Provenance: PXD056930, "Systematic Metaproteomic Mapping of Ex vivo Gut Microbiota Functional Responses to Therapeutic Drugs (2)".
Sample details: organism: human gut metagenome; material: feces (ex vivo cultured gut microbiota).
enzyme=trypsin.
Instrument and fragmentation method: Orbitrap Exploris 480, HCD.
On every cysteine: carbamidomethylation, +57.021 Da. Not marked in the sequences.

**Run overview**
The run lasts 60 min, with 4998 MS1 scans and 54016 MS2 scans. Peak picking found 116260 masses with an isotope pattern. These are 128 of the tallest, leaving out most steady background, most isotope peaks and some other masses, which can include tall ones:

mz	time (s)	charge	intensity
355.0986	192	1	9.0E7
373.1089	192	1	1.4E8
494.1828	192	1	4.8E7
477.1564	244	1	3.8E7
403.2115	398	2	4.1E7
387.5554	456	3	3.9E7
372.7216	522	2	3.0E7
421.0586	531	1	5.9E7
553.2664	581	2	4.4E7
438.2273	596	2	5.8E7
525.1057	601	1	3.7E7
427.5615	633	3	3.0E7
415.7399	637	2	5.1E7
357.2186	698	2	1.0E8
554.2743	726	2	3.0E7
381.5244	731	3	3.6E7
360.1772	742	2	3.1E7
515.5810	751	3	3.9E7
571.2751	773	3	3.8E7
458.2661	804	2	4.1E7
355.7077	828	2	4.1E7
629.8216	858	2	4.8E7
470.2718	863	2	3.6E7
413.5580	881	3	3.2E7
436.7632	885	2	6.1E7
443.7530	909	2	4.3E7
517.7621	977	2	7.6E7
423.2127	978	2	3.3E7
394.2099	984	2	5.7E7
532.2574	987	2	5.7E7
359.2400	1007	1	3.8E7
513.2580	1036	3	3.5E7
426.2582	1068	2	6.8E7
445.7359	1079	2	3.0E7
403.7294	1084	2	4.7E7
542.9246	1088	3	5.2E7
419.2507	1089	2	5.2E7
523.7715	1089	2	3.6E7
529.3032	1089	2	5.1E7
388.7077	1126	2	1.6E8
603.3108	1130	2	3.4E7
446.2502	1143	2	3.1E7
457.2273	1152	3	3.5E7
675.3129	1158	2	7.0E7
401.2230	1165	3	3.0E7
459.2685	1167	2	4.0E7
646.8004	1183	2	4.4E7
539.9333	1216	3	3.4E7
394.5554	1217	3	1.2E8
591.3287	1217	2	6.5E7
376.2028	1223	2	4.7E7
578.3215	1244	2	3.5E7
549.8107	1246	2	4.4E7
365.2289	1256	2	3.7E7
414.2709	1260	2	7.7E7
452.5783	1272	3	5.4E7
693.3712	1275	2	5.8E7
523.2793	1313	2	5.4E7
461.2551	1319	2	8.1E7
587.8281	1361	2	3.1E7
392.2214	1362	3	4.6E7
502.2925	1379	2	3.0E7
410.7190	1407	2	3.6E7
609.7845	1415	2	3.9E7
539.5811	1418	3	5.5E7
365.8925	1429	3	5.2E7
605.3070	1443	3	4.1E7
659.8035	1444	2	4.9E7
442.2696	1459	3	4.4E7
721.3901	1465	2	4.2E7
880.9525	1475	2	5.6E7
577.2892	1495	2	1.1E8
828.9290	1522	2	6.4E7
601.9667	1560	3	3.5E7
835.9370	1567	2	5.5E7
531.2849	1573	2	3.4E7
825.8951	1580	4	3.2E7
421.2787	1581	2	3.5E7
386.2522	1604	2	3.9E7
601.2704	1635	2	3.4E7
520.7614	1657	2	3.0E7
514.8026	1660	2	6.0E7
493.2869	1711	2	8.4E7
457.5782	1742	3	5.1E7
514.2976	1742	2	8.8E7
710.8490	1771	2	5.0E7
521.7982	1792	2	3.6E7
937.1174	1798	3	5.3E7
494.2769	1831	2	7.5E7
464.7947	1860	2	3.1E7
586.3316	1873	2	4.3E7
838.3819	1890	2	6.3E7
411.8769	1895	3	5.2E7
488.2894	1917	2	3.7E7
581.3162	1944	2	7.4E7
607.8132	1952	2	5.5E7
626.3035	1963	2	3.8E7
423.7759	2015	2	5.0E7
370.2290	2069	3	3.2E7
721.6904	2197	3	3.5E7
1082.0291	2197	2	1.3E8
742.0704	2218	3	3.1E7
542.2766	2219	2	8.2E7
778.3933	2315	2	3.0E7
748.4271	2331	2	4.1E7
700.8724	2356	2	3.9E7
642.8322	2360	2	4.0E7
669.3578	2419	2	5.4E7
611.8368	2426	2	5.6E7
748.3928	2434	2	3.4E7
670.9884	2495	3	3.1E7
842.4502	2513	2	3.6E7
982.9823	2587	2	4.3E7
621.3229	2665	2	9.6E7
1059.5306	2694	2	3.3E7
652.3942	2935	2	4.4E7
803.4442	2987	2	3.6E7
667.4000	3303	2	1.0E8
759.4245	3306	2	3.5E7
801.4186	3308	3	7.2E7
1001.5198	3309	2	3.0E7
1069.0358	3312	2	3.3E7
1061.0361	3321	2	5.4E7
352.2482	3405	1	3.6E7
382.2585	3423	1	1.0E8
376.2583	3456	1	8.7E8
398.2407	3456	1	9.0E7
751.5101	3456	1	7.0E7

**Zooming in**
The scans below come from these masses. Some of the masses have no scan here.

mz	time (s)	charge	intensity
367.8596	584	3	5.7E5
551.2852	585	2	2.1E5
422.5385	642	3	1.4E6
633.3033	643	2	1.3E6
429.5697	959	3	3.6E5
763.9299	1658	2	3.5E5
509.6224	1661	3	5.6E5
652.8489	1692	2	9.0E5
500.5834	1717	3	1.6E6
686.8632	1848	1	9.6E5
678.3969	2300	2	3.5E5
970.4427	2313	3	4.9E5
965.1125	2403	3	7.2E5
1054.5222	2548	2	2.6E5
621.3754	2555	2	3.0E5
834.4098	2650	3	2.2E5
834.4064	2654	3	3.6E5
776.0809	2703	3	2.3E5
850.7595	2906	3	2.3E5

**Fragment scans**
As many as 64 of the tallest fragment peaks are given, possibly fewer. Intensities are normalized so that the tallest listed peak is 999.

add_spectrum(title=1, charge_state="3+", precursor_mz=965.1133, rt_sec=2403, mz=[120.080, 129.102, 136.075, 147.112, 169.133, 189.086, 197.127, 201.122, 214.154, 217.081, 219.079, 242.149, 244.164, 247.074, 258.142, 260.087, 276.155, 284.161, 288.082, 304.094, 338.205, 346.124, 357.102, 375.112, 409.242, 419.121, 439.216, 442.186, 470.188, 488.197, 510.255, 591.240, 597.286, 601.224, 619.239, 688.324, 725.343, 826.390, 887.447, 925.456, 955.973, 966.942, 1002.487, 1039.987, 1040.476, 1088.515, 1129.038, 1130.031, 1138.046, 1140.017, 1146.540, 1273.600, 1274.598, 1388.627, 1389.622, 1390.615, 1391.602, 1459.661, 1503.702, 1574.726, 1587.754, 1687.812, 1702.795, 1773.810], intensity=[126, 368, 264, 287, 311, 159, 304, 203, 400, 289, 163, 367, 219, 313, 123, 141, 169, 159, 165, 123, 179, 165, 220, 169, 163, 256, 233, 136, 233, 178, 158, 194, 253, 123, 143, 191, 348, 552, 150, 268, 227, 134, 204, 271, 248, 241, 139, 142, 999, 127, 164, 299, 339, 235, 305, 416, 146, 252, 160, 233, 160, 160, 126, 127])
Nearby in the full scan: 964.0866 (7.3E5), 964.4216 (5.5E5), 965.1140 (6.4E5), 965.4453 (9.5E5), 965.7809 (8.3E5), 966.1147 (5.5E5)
Potential peptides:
  MDGDSLPVSAFADKADGQYVTGASAYEK: very strong, 99%
Explained peaks: 147.112 = y1 | 276.155 = y2 | 439.216 = y3 | 510.255 = y4 | 597.286 = y5 | 725.343 = y7 | 826.390 = y8 | 925.456 = y9 | 1088.515 = y10 | 1273.600 = y12 | 1388.627 = y13 | 1459.661 = y14 | 1587.754 = y15 | 1702.795 = y16 | 1773.810 = y17 | 1039.987 = y20 2+ | 1138.046 = y22 2+ | 247.074 = b2 | 304.094 = b3 | 419.121 = b4 | 619.239 = b6 | 129.102 = y1-H2O | 258.142 = y2-H2O | 1129.038 = y22-H2O 2+ | 601.224 = b6-H2O | 1140.017 = b23-H2O 2+ | 219.079 = a2 | 591.240 = a6 | 169.133 = PV-CO internal | 197.127 = PV internal | 201.122 = SL internal | 260.087 = GDS internal | 284.161 = PVS internal | 288.082 = DGD internal | 375.112 = DGDS internal | 120.080 = immonium F | 136.075 = immonium Y | 1274.598 = y12 M+1 | 1389.622 = y13 M+1 | 1390.615 = y13 M+2

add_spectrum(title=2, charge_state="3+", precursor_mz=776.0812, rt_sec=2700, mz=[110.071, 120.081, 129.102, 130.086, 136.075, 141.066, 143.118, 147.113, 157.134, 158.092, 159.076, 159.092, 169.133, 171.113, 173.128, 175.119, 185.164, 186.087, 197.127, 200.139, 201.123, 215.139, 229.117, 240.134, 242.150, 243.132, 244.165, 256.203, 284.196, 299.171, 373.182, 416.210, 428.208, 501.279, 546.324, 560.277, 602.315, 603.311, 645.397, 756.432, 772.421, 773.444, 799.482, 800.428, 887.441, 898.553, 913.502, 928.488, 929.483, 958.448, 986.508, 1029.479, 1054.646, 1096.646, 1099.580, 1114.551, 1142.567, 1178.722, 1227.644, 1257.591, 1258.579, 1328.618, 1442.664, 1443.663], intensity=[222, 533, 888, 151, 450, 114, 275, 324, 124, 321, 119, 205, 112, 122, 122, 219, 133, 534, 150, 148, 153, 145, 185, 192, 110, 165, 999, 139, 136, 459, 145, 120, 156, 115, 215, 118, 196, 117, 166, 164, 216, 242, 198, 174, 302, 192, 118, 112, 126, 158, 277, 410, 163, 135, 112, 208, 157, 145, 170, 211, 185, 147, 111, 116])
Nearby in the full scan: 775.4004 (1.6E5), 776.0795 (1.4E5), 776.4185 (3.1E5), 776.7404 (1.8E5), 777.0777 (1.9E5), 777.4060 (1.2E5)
Potential peptides:
  NALEPFQKGEIIVDGISVGDPK: very strong, 99%
Explained peaks: 147.113 = y1 | 244.165 = y2 | 416.210 = y4 | 602.315 = y6 | 772.421 = y8 | 887.441 = y9 | 986.508 = y10 | 1099.580 = y11 | 186.087 = b2 | 299.171 = b3 | 428.208 = b4 | 928.488 = b8 | 1114.551 = b10 | 1227.644 = b11 | 129.102 = y1-H2O | 130.086 = y1-NH3 | 158.092 = a2 | 501.279 = PFQK internal | 120.081 = immonium F | 929.483 = b8 M+1

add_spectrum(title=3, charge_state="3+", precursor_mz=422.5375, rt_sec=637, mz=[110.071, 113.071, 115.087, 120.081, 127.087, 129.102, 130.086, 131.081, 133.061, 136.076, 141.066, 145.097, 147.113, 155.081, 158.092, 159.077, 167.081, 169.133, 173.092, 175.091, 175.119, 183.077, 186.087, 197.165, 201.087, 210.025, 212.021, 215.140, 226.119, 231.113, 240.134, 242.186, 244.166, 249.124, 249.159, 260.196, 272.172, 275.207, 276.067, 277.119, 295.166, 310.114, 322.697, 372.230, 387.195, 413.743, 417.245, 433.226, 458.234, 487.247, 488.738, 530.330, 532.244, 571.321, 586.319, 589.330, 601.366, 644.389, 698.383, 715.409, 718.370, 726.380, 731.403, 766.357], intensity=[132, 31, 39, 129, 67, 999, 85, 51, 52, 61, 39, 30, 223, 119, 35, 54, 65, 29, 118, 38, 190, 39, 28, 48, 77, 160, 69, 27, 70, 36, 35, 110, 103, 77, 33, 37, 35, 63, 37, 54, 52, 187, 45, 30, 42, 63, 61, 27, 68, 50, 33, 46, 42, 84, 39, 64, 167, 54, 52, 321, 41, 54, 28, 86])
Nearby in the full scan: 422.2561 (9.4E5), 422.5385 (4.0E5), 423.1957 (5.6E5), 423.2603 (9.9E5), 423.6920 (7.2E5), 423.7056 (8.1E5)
Potential peptides:
  EAAEFEAQDKK: very strong, 99%
Explained peaks: 147.113 = y1 | 275.207 = y2 | 589.330 = y5 | 295.166 = y5 2+ | 718.370 = y6 | 433.226 = y7 2+ | 201.087 = b2 | 129.102 = y1-H2O | 130.086 = y1-NH3 | 571.321 = y5-H2O | 488.738 = y8-H2O 2+ | 183.077 = b2-H2O | 173.092 = a2 | 120.081 = immonium F

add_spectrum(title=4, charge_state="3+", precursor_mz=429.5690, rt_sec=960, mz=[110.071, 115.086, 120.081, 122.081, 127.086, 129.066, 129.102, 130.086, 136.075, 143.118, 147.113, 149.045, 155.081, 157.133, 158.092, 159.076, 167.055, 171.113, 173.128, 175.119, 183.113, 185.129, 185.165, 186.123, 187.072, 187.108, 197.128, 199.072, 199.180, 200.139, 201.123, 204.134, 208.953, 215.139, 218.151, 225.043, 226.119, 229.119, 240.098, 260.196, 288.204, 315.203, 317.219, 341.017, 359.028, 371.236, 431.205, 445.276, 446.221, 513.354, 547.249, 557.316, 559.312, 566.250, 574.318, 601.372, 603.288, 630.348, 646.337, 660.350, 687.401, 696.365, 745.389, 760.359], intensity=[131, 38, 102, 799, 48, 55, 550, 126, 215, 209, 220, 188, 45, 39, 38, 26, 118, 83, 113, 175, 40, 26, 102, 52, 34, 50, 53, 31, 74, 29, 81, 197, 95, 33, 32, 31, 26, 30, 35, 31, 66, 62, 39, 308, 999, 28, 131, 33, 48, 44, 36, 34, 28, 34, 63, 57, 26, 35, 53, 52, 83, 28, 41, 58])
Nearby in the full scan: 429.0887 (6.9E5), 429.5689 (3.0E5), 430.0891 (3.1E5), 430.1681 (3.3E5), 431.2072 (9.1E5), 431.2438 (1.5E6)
Potential peptides:
  KGLDDLAKPSDK: weak, 55%
  anything else: weak, 45%
Explained peaks: 147.113 = y1 | 446.221 = y4 | 574.318 = y5 | 186.123 = b2 | 129.102 = y1-H2O | 130.086 = y1-NH3 | 696.365 = b7-NH3

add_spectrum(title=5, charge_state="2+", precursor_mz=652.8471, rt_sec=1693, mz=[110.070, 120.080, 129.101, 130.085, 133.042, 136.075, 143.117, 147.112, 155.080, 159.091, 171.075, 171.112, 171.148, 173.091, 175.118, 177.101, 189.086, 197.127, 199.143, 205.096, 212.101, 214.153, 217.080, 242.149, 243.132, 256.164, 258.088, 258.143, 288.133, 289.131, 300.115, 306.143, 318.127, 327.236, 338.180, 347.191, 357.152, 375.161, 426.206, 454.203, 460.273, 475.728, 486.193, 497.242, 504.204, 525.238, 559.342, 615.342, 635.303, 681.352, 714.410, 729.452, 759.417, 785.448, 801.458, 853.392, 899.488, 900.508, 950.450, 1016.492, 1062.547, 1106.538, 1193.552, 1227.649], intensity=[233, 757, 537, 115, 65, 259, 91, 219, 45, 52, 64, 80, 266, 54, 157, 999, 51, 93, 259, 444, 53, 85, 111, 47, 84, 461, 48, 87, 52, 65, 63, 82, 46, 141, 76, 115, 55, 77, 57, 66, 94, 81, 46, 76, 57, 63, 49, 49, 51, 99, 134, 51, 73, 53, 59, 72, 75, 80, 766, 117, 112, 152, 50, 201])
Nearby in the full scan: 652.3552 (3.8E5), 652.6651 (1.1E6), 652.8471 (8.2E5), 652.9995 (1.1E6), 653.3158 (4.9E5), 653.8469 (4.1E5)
Potential peptides:
  VVGVPGDTIEYR: very strong, 99%
Explained peaks: 175.118 = y1 | 338.180 = y2 | 681.352 = y5 | 853.392 = y7 | 950.450 = y8 | 475.728 = y8 2+ | 1106.538 = y10 | 199.143 = b2 | 256.164 = b3 | 171.148 = a2 | 136.075 = immonium Y
Likely interfering peptide: GFATTNHPGATGDGLVLAEK (3+), giving 147.112 = y1 | 205.096 = b2 | 347.191 = y3 | 460.273 = y4 | 559.342 = y5 | 1227.649 = y13

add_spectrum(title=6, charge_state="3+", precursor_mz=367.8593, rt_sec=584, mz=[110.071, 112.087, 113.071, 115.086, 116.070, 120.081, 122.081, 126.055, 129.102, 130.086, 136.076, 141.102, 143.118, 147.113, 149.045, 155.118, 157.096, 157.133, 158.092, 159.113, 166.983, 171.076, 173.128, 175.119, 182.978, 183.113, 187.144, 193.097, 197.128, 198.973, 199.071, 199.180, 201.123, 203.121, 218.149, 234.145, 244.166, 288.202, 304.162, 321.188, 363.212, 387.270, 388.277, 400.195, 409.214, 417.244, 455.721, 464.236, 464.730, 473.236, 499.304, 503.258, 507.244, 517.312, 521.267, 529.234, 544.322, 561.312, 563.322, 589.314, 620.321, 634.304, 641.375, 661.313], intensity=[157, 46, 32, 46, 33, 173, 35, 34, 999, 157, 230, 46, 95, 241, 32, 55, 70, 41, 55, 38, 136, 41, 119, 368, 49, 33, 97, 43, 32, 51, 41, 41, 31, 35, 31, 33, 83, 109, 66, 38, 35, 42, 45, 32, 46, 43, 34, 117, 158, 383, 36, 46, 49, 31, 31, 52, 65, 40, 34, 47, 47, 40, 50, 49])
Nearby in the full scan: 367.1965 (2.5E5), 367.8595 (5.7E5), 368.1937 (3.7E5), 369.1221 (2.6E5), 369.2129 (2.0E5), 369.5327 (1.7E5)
Potential peptides:
  GVQRN[Deamidated]EIER: strong, 95%
Explained peaks: 175.119 = y1 | 304.162 = y2 | 417.244 = y3 | 661.313 = y5 | 409.214 = y6 2+ | 473.236 = y7 2+ | 157.096 = b2 | 464.236 = b8 2+ | 158.092 = y1-NH3 | 464.730 = y7-NH3 2+ | 455.721 = b8-NH3 2+ | 129.102 = a2 | 400.195 = QRN[Deamidated] internal | 529.234 = QRN[Deamidated]E internal | 112.087 = immonium R-NH3

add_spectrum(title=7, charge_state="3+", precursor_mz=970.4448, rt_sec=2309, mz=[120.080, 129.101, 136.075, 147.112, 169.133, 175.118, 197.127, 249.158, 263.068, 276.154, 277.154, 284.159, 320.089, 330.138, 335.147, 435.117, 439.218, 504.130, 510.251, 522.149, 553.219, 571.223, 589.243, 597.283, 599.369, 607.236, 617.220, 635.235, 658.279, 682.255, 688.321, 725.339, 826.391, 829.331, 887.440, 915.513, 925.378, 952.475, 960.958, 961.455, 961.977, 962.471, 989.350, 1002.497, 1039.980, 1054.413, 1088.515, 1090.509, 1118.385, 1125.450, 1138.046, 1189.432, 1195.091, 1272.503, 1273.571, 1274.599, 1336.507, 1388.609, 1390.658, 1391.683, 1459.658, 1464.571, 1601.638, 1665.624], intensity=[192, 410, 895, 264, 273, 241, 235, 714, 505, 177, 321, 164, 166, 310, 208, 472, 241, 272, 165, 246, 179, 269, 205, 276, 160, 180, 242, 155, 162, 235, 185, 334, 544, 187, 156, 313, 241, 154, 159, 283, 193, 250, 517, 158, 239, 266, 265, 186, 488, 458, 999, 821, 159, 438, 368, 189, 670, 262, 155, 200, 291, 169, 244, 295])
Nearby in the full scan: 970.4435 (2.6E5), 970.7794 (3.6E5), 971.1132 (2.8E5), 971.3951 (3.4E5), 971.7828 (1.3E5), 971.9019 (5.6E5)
Relative to scan 1, this peptide measures about 15.99 Da heavier. Recurring here: scan 1's y5, y7, y8, y10, y13, y14, y20 2+ and y22 2+. Shifted by that mass: that scan's b2 to 263.068, b3 to 320.089, b4 to 435.117, b6 to 635.235.
Potential peptides:
  M[Oxidation]DGDSLPVSAFADKADGQYVTGASAYEK: very strong, 99%
Explained peaks: 147.112 = y1 | 276.154 = y2 | 439.218 = y3 | 510.251 = y4 | 597.283 = y5 | 725.339 = y7 | 826.391 = y8 | 1088.515 = y10 | 1388.609 = y13 | 1459.658 = y14 | 960.958 = y18 2+ | 1039.980 = y20 2+ | 1138.046 = y22 2+ | 263.068 = b2 | 320.089 = b3 | 435.117 = b4 | 522.149 = b5 | 635.235 = b6 | 129.101 = y1-H2O | 504.130 = b5-H2O | 617.220 = b6-H2O | 607.236 = a6 | 284.159 = PVS internal | 120.080 = immonium F | 136.075 = immonium Y | 961.455 = y18 2+ M+1
Likely interfering peptide: YISNQFAECFAM[Oxidation]ECR (2+), giving 175.118 = y1 | 277.154 = b2 | 335.147 = y2 | 829.331 = y6 | 1189.432 = y9 | 1336.507 = y10 | 1464.571 = y11

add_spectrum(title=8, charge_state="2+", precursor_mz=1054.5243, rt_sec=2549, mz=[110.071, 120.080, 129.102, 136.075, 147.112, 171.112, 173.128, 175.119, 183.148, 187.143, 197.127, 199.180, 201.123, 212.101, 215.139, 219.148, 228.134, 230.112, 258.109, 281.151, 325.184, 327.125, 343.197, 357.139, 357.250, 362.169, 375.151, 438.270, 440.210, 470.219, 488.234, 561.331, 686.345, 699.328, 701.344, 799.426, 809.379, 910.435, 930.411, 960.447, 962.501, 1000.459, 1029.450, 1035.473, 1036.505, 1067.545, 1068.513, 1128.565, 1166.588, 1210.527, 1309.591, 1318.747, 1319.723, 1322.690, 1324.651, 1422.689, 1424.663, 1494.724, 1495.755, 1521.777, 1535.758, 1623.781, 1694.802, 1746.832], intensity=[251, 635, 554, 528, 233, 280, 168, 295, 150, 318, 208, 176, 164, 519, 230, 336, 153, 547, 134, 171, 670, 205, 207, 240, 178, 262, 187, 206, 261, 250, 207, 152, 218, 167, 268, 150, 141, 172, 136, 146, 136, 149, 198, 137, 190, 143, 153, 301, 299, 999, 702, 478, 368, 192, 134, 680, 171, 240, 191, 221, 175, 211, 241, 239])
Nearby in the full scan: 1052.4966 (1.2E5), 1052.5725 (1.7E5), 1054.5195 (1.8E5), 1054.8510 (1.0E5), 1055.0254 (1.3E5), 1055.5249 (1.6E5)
Potential peptides:
  TQIAAEGDGVVEYVDATTIR: very strong, 99%
Explained peaks: 175.119 = y1 | 561.331 = y5 | 1067.545 = y9 | 1166.588 = y10 | 1322.690 = y12 | 1494.724 = y14 | 1623.781 = y15 | 1694.802 = y16 | 230.112 = b2 | 343.197 = b3 | 212.101 = b2-H2O | 325.184 = b3-H2O | 258.109 = AEG internal | 136.075 = immonium Y

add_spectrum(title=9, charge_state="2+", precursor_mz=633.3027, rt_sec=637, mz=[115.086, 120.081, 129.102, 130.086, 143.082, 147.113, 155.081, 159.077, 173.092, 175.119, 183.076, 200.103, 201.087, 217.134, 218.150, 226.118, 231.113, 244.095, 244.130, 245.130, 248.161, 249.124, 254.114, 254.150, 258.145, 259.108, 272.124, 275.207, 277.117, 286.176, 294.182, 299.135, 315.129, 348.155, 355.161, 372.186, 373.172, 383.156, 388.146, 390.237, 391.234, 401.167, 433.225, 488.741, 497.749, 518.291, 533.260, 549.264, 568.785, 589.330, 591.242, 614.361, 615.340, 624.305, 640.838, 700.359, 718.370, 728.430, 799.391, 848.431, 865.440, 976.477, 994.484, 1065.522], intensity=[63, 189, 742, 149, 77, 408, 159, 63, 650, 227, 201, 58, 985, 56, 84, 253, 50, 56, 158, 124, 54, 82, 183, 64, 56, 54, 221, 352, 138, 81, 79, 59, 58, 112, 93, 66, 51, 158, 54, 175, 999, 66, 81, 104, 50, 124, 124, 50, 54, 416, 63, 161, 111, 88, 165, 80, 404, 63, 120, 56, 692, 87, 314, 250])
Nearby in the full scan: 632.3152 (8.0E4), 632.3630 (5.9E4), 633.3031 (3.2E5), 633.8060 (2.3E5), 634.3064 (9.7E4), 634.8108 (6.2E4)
The same neutral mass as scan 3, in a different charge state and at about the same time. Shared peaks include that scan's b2, y1, y2, y5, y6 and y7 2+.
Potential peptides:
  EAAEFEAQDKK: very strong, 99%
Explained peaks: 147.113 = y1 | 275.207 = y2 | 390.237 = y3 | 518.291 = y4 | 589.330 = y5 | 718.370 = y6 | 865.440 = y7 | 433.225 = y7 2+ | 994.484 = y8 | 497.749 = y8 2+ | 1065.522 = y9 | 533.260 = y9 2+ | 568.785 = y10 2+ | 201.087 = b2 | 272.124 = b3 | 401.167 = b4 | 129.102 = y1-H2O | 130.086 = y1-NH3 | 700.359 = y6-H2O | 976.477 = y8-H2O | 488.741 = y8-H2O 2+ | 183.076 = b2-H2O | 254.114 = b3-H2O | 383.156 = b4-H2O | 173.092 = a2 | 244.130 = a3 | 373.172 = a4 | 115.086 = AA-CO internal | 143.082 = AA internal | 200.103 = AQ internal | 244.095 = QD internal | 249.124 = EF-CO internal | 259.108 = EF-H2O internal | 277.117 = EF internal | 315.129 = AQD internal | 348.155 = AEF internal | 372.186 = QDK internal | 120.081 = immonium F

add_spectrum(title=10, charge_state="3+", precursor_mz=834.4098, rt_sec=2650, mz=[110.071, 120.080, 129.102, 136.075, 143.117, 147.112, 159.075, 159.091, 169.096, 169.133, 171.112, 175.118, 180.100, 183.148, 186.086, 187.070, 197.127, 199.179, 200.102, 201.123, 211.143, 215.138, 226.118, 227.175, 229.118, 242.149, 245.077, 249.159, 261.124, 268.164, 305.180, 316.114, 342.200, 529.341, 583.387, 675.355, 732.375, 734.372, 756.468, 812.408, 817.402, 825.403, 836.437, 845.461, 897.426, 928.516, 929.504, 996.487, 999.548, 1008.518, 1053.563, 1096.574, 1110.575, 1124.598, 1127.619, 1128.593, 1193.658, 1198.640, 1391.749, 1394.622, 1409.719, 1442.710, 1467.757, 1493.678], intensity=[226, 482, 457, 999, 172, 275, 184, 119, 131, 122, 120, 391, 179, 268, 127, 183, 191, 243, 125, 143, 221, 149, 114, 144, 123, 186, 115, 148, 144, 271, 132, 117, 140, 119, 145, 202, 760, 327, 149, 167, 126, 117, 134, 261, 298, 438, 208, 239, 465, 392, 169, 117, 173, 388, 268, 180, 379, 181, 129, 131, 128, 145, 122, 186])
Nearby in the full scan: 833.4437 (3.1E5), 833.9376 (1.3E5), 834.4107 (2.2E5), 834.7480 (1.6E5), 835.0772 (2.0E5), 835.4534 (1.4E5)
Potential peptides:
  DADTGIAAIDHGADAVYIGGPAFGAR: strong, 90%
Explained peaks: 175.118 = y1 | 675.355 = y7 | 732.375 = y8 | 845.461 = y9 | 1008.518 = y10 | 187.070 = b2 | 1394.622 = b15 | 1493.678 = b16 | 159.075 = a2 | 226.118 = GPA internal | 242.149 = GIA internal | 110.071 = immonium H | 120.080 = immonium F | 136.075 = immonium Y
Likely interfering peptide: LLDEAQAGDNIGALLR (2+), giving 227.175 = b2 | 342.200 = b3 | 529.341 = y5 | 756.468 = y7 | 928.516 = y9 | 999.548 = y10 | 1198.640 = y12 | 1442.710 = y14

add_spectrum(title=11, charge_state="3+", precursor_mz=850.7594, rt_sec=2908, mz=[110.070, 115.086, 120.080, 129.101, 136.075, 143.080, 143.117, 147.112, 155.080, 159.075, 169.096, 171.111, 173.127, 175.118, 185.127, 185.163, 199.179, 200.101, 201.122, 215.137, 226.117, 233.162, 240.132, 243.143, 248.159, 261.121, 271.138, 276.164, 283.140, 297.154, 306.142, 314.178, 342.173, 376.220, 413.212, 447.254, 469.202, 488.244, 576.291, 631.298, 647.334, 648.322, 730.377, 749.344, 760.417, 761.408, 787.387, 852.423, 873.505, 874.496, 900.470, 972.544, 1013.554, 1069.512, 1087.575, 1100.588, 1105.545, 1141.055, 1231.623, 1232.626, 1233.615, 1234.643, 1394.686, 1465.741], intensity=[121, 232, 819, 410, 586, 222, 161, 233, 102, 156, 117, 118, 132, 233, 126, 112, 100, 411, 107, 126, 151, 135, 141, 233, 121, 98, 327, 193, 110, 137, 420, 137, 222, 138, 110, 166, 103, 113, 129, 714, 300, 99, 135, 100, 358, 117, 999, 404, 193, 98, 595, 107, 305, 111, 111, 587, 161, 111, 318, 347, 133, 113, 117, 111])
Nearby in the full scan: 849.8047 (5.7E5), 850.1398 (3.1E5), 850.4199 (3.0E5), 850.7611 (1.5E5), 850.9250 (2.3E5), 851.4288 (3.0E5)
Potential peptides:
  QAAALEETGTALYATEAQLDTVQR: very weak, 30%
  anything else: moderate, 70%
Explained peaks: 175.118 = y1 | 1231.623 = y11 | 1394.686 = y12 | 200.101 = b2 | 271.138 = b3 | 342.173 = b4 | 243.143 = a3 | 314.178 = a4 | 136.075 = immonium Y | 1232.626 = y11 M+1

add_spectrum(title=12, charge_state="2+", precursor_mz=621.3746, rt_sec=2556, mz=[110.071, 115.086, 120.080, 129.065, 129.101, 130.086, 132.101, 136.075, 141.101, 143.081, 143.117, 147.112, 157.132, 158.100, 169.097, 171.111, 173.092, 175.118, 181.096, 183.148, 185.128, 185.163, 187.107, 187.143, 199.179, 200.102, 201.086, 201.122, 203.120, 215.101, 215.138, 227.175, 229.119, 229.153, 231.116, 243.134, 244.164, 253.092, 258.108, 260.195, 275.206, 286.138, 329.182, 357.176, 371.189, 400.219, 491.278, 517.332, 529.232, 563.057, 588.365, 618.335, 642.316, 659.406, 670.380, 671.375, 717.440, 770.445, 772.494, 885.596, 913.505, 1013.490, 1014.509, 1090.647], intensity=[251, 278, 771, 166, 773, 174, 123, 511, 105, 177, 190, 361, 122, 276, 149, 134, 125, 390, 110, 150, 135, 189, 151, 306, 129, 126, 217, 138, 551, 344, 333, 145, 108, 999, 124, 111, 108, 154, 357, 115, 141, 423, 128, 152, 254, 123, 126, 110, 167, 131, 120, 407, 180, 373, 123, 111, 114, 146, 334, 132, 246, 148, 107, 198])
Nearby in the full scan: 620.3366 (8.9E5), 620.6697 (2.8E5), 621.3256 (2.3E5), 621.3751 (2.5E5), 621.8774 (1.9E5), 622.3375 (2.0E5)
Potential peptides:
  VDAALLAASGIIK: very strong, 99%
Explained peaks: 147.112 = y1 | 260.195 = y2 | 517.332 = y5 | 588.365 = y6 | 659.406 = y7 | 772.494 = y8 | 215.101 = b2 | 286.138 = b3 | 357.176 = b4 | 129.101 = y1-H2O | 130.086 = y1-NH3 | 187.107 = a2 | 329.182 = a4

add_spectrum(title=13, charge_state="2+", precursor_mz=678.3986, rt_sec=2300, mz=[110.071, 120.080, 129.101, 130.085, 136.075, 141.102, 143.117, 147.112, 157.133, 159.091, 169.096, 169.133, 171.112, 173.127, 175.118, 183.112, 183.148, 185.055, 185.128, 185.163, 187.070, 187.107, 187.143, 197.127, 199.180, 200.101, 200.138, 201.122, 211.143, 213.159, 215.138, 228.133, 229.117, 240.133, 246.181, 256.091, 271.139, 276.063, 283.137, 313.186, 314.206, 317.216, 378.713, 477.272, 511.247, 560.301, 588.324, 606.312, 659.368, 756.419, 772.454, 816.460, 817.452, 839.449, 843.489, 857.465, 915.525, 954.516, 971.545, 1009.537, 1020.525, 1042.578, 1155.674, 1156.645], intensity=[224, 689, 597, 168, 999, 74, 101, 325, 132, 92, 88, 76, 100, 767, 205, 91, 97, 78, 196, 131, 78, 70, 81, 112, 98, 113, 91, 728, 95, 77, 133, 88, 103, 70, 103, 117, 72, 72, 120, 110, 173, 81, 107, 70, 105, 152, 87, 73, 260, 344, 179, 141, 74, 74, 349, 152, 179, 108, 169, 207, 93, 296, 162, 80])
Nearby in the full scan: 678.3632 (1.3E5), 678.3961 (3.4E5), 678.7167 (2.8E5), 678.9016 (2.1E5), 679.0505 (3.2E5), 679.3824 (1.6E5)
Potential peptides:
  TVLAQAIVNEGLK: very strong, 99%
Explained peaks: 147.112 = y1 | 317.216 = y3 | 560.301 = y5 | 659.368 = y6 | 772.454 = y7 | 843.489 = y8 | 971.545 = y9 | 1042.578 = y10 | 1155.674 = y11 | 201.122 = b2 | 314.206 = b3 | 129.101 = y1-H2O | 130.085 = y1-NH3 | 954.516 = y9-NH3 | 477.272 = y9-H2O 2+ | 183.112 = b2-H2O | 173.127 = a2 | 271.139 = AQA internal | 313.186 = LAQ internal

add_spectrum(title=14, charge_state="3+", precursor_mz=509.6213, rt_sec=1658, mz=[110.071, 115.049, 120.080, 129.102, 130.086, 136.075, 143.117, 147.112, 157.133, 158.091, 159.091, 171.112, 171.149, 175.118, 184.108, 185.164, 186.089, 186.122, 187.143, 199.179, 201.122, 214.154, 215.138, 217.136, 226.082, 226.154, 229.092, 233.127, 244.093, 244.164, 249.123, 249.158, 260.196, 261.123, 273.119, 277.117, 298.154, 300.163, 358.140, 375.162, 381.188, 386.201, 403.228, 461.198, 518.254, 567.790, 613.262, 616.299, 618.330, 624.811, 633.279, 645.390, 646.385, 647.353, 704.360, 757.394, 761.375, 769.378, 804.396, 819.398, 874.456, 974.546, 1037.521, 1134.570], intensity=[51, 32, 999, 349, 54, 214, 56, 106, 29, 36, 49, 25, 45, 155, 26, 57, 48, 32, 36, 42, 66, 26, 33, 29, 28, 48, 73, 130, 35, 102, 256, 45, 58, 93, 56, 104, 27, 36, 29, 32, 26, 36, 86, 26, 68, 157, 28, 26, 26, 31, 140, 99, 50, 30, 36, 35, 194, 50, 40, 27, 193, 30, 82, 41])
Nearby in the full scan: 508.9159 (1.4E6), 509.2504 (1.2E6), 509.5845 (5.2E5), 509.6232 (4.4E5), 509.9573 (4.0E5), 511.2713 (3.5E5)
Potential peptides:
  GGNVPKDTISNAILK: strong, 90%
Explained peaks: 147.112 = y1 | 260.196 = y2 | 187.143 = y3 2+ | 645.390 = y6 | 974.546 = y9 | 115.049 = b2 | 229.092 = b3 | 769.378 = b8 | 129.102 = y1-H2O | 130.086 = y1-NH3
Likely interfering peptide: FENPYLKDDVER (3+), giving 175.118 = y1 | 277.117 = b2 | 403.228 = y3 | 518.254 = y4 | 633.279 = y5 | 761.375 = y6 | 874.456 = y7 | 1037.521 = y8 | 1134.570 = y9

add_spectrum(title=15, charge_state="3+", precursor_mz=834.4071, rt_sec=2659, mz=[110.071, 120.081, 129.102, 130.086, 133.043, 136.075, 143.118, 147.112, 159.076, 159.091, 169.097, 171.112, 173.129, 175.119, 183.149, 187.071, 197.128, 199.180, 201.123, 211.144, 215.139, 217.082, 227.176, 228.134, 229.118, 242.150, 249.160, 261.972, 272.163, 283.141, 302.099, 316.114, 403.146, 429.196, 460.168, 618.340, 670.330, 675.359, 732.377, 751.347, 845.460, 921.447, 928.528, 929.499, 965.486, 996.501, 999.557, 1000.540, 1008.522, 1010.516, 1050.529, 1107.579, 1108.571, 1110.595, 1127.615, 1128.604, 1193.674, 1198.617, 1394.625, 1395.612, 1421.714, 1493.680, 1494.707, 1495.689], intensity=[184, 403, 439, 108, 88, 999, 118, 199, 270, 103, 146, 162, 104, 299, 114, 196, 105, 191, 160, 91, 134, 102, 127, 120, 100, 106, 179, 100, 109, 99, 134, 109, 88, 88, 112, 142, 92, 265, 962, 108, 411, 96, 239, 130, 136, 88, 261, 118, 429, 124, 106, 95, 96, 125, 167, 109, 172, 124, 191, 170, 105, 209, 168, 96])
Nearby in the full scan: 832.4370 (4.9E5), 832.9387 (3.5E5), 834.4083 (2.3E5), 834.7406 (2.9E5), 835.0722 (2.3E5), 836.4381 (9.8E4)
The same precursor as scan 10 and at about the same time. Recurring here: scan 10's b2, b15, b16, y1, y7, y8, y9 and y10.
Potential peptides:
  DADTGIAAIDHGADAVYIGGPAFGAR: strong, 90%
Explained peaks: 175.119 = y1 | 618.340 = y6 | 675.359 = y7 | 732.377 = y8 | 845.460 = y9 | 1008.522 = y10 | 1107.579 = y11 | 1421.714 = y15 | 187.071 = b2 | 302.099 = b3 | 403.146 = b4 | 460.168 = b5 | 1394.625 = b15 | 1493.680 = b16 | 159.076 = a2 | 143.118 = GI-CO internal | 169.097 = PA internal | 171.112 = GI internal | 201.123 = ID-CO internal | 217.082 = DT internal | 228.134 = IGG internal | 229.118 = ID internal | 242.150 = GIA internal | 283.141 = GGPA internal | 110.071 = immonium H | 120.081 = immonium F | 136.075 = immonium Y

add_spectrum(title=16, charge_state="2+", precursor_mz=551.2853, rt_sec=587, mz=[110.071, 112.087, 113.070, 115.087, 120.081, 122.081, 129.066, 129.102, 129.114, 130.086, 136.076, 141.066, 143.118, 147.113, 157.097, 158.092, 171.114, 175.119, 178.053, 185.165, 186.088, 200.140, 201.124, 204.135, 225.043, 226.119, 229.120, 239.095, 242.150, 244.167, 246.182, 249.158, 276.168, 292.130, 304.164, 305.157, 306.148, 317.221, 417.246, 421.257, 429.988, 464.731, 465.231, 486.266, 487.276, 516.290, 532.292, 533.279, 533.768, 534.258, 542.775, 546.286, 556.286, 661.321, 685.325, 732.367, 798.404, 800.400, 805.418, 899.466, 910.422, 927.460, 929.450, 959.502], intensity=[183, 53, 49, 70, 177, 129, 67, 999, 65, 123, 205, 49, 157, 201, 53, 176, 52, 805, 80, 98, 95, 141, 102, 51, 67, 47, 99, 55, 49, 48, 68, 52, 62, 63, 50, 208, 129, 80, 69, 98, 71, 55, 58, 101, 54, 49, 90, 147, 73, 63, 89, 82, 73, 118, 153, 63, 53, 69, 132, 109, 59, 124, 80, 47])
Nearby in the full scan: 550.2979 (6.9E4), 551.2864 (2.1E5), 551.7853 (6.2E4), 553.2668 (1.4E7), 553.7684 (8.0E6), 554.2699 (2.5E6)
The same neutral mass as scan 6, in a different charge state and at about the same time. Recurring here: scan 6's b2, y1, y2, y3 and y5.
Potential peptides:
  GVQRN[Deamidated]EIER: very strong, 99%
Explained peaks: 175.119 = y1 | 304.164 = y2 | 417.246 = y3 | 546.286 = y4 | 661.321 = y5 | 157.097 = b2 | 556.286 = b5 | 685.325 = b6 | 798.404 = b7 | 927.460 = b8 | 158.092 = y1-NH3 | 800.400 = y6-NH3 | 464.731 = y7-NH3 2+ | 910.422 = b8-NH3 | 129.102 = a2 | 542.775 = precursor-NH3 2+ | 112.087 = immonium R-NH3 | 129.114 = immonium R | 465.231 = y7-NH3 2+ M+1

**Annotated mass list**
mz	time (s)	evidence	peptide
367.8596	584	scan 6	GVQRN[Deamidated]EIER
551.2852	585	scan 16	GVQRN[Deamidated]EIER
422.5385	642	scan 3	EAAEFEAQDKK
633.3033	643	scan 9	EAAEFEAQDKK
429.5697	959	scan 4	KGLDDLAKPSDK (uncertain)
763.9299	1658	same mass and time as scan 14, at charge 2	GGNVPKDTISNAILK
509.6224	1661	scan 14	GGNVPKDTISNAILK
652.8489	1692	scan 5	VVGVPGDTIEYR
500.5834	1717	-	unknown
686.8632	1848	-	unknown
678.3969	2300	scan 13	TVLAQAIVNEGLK
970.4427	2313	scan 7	M[Oxidation]DGDSLPVSAFADKADGQYVTGASAYEK
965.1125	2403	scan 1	MDGDSLPVSAFADKADGQYVTGASAYEK
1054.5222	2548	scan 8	TQIAAEGDGVVEYVDATTIR
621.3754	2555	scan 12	VDAALLAASGIIK
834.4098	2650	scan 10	DADTGIAAIDHGADAVYIGGPAFGAR
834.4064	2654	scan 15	DADTGIAAIDHGADAVYIGGPAFGAR
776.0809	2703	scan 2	NALEPFQKGEIIVDGISVGDPK
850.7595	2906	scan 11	QAAALEETGTALYATEAQLDTVQR (only a guess)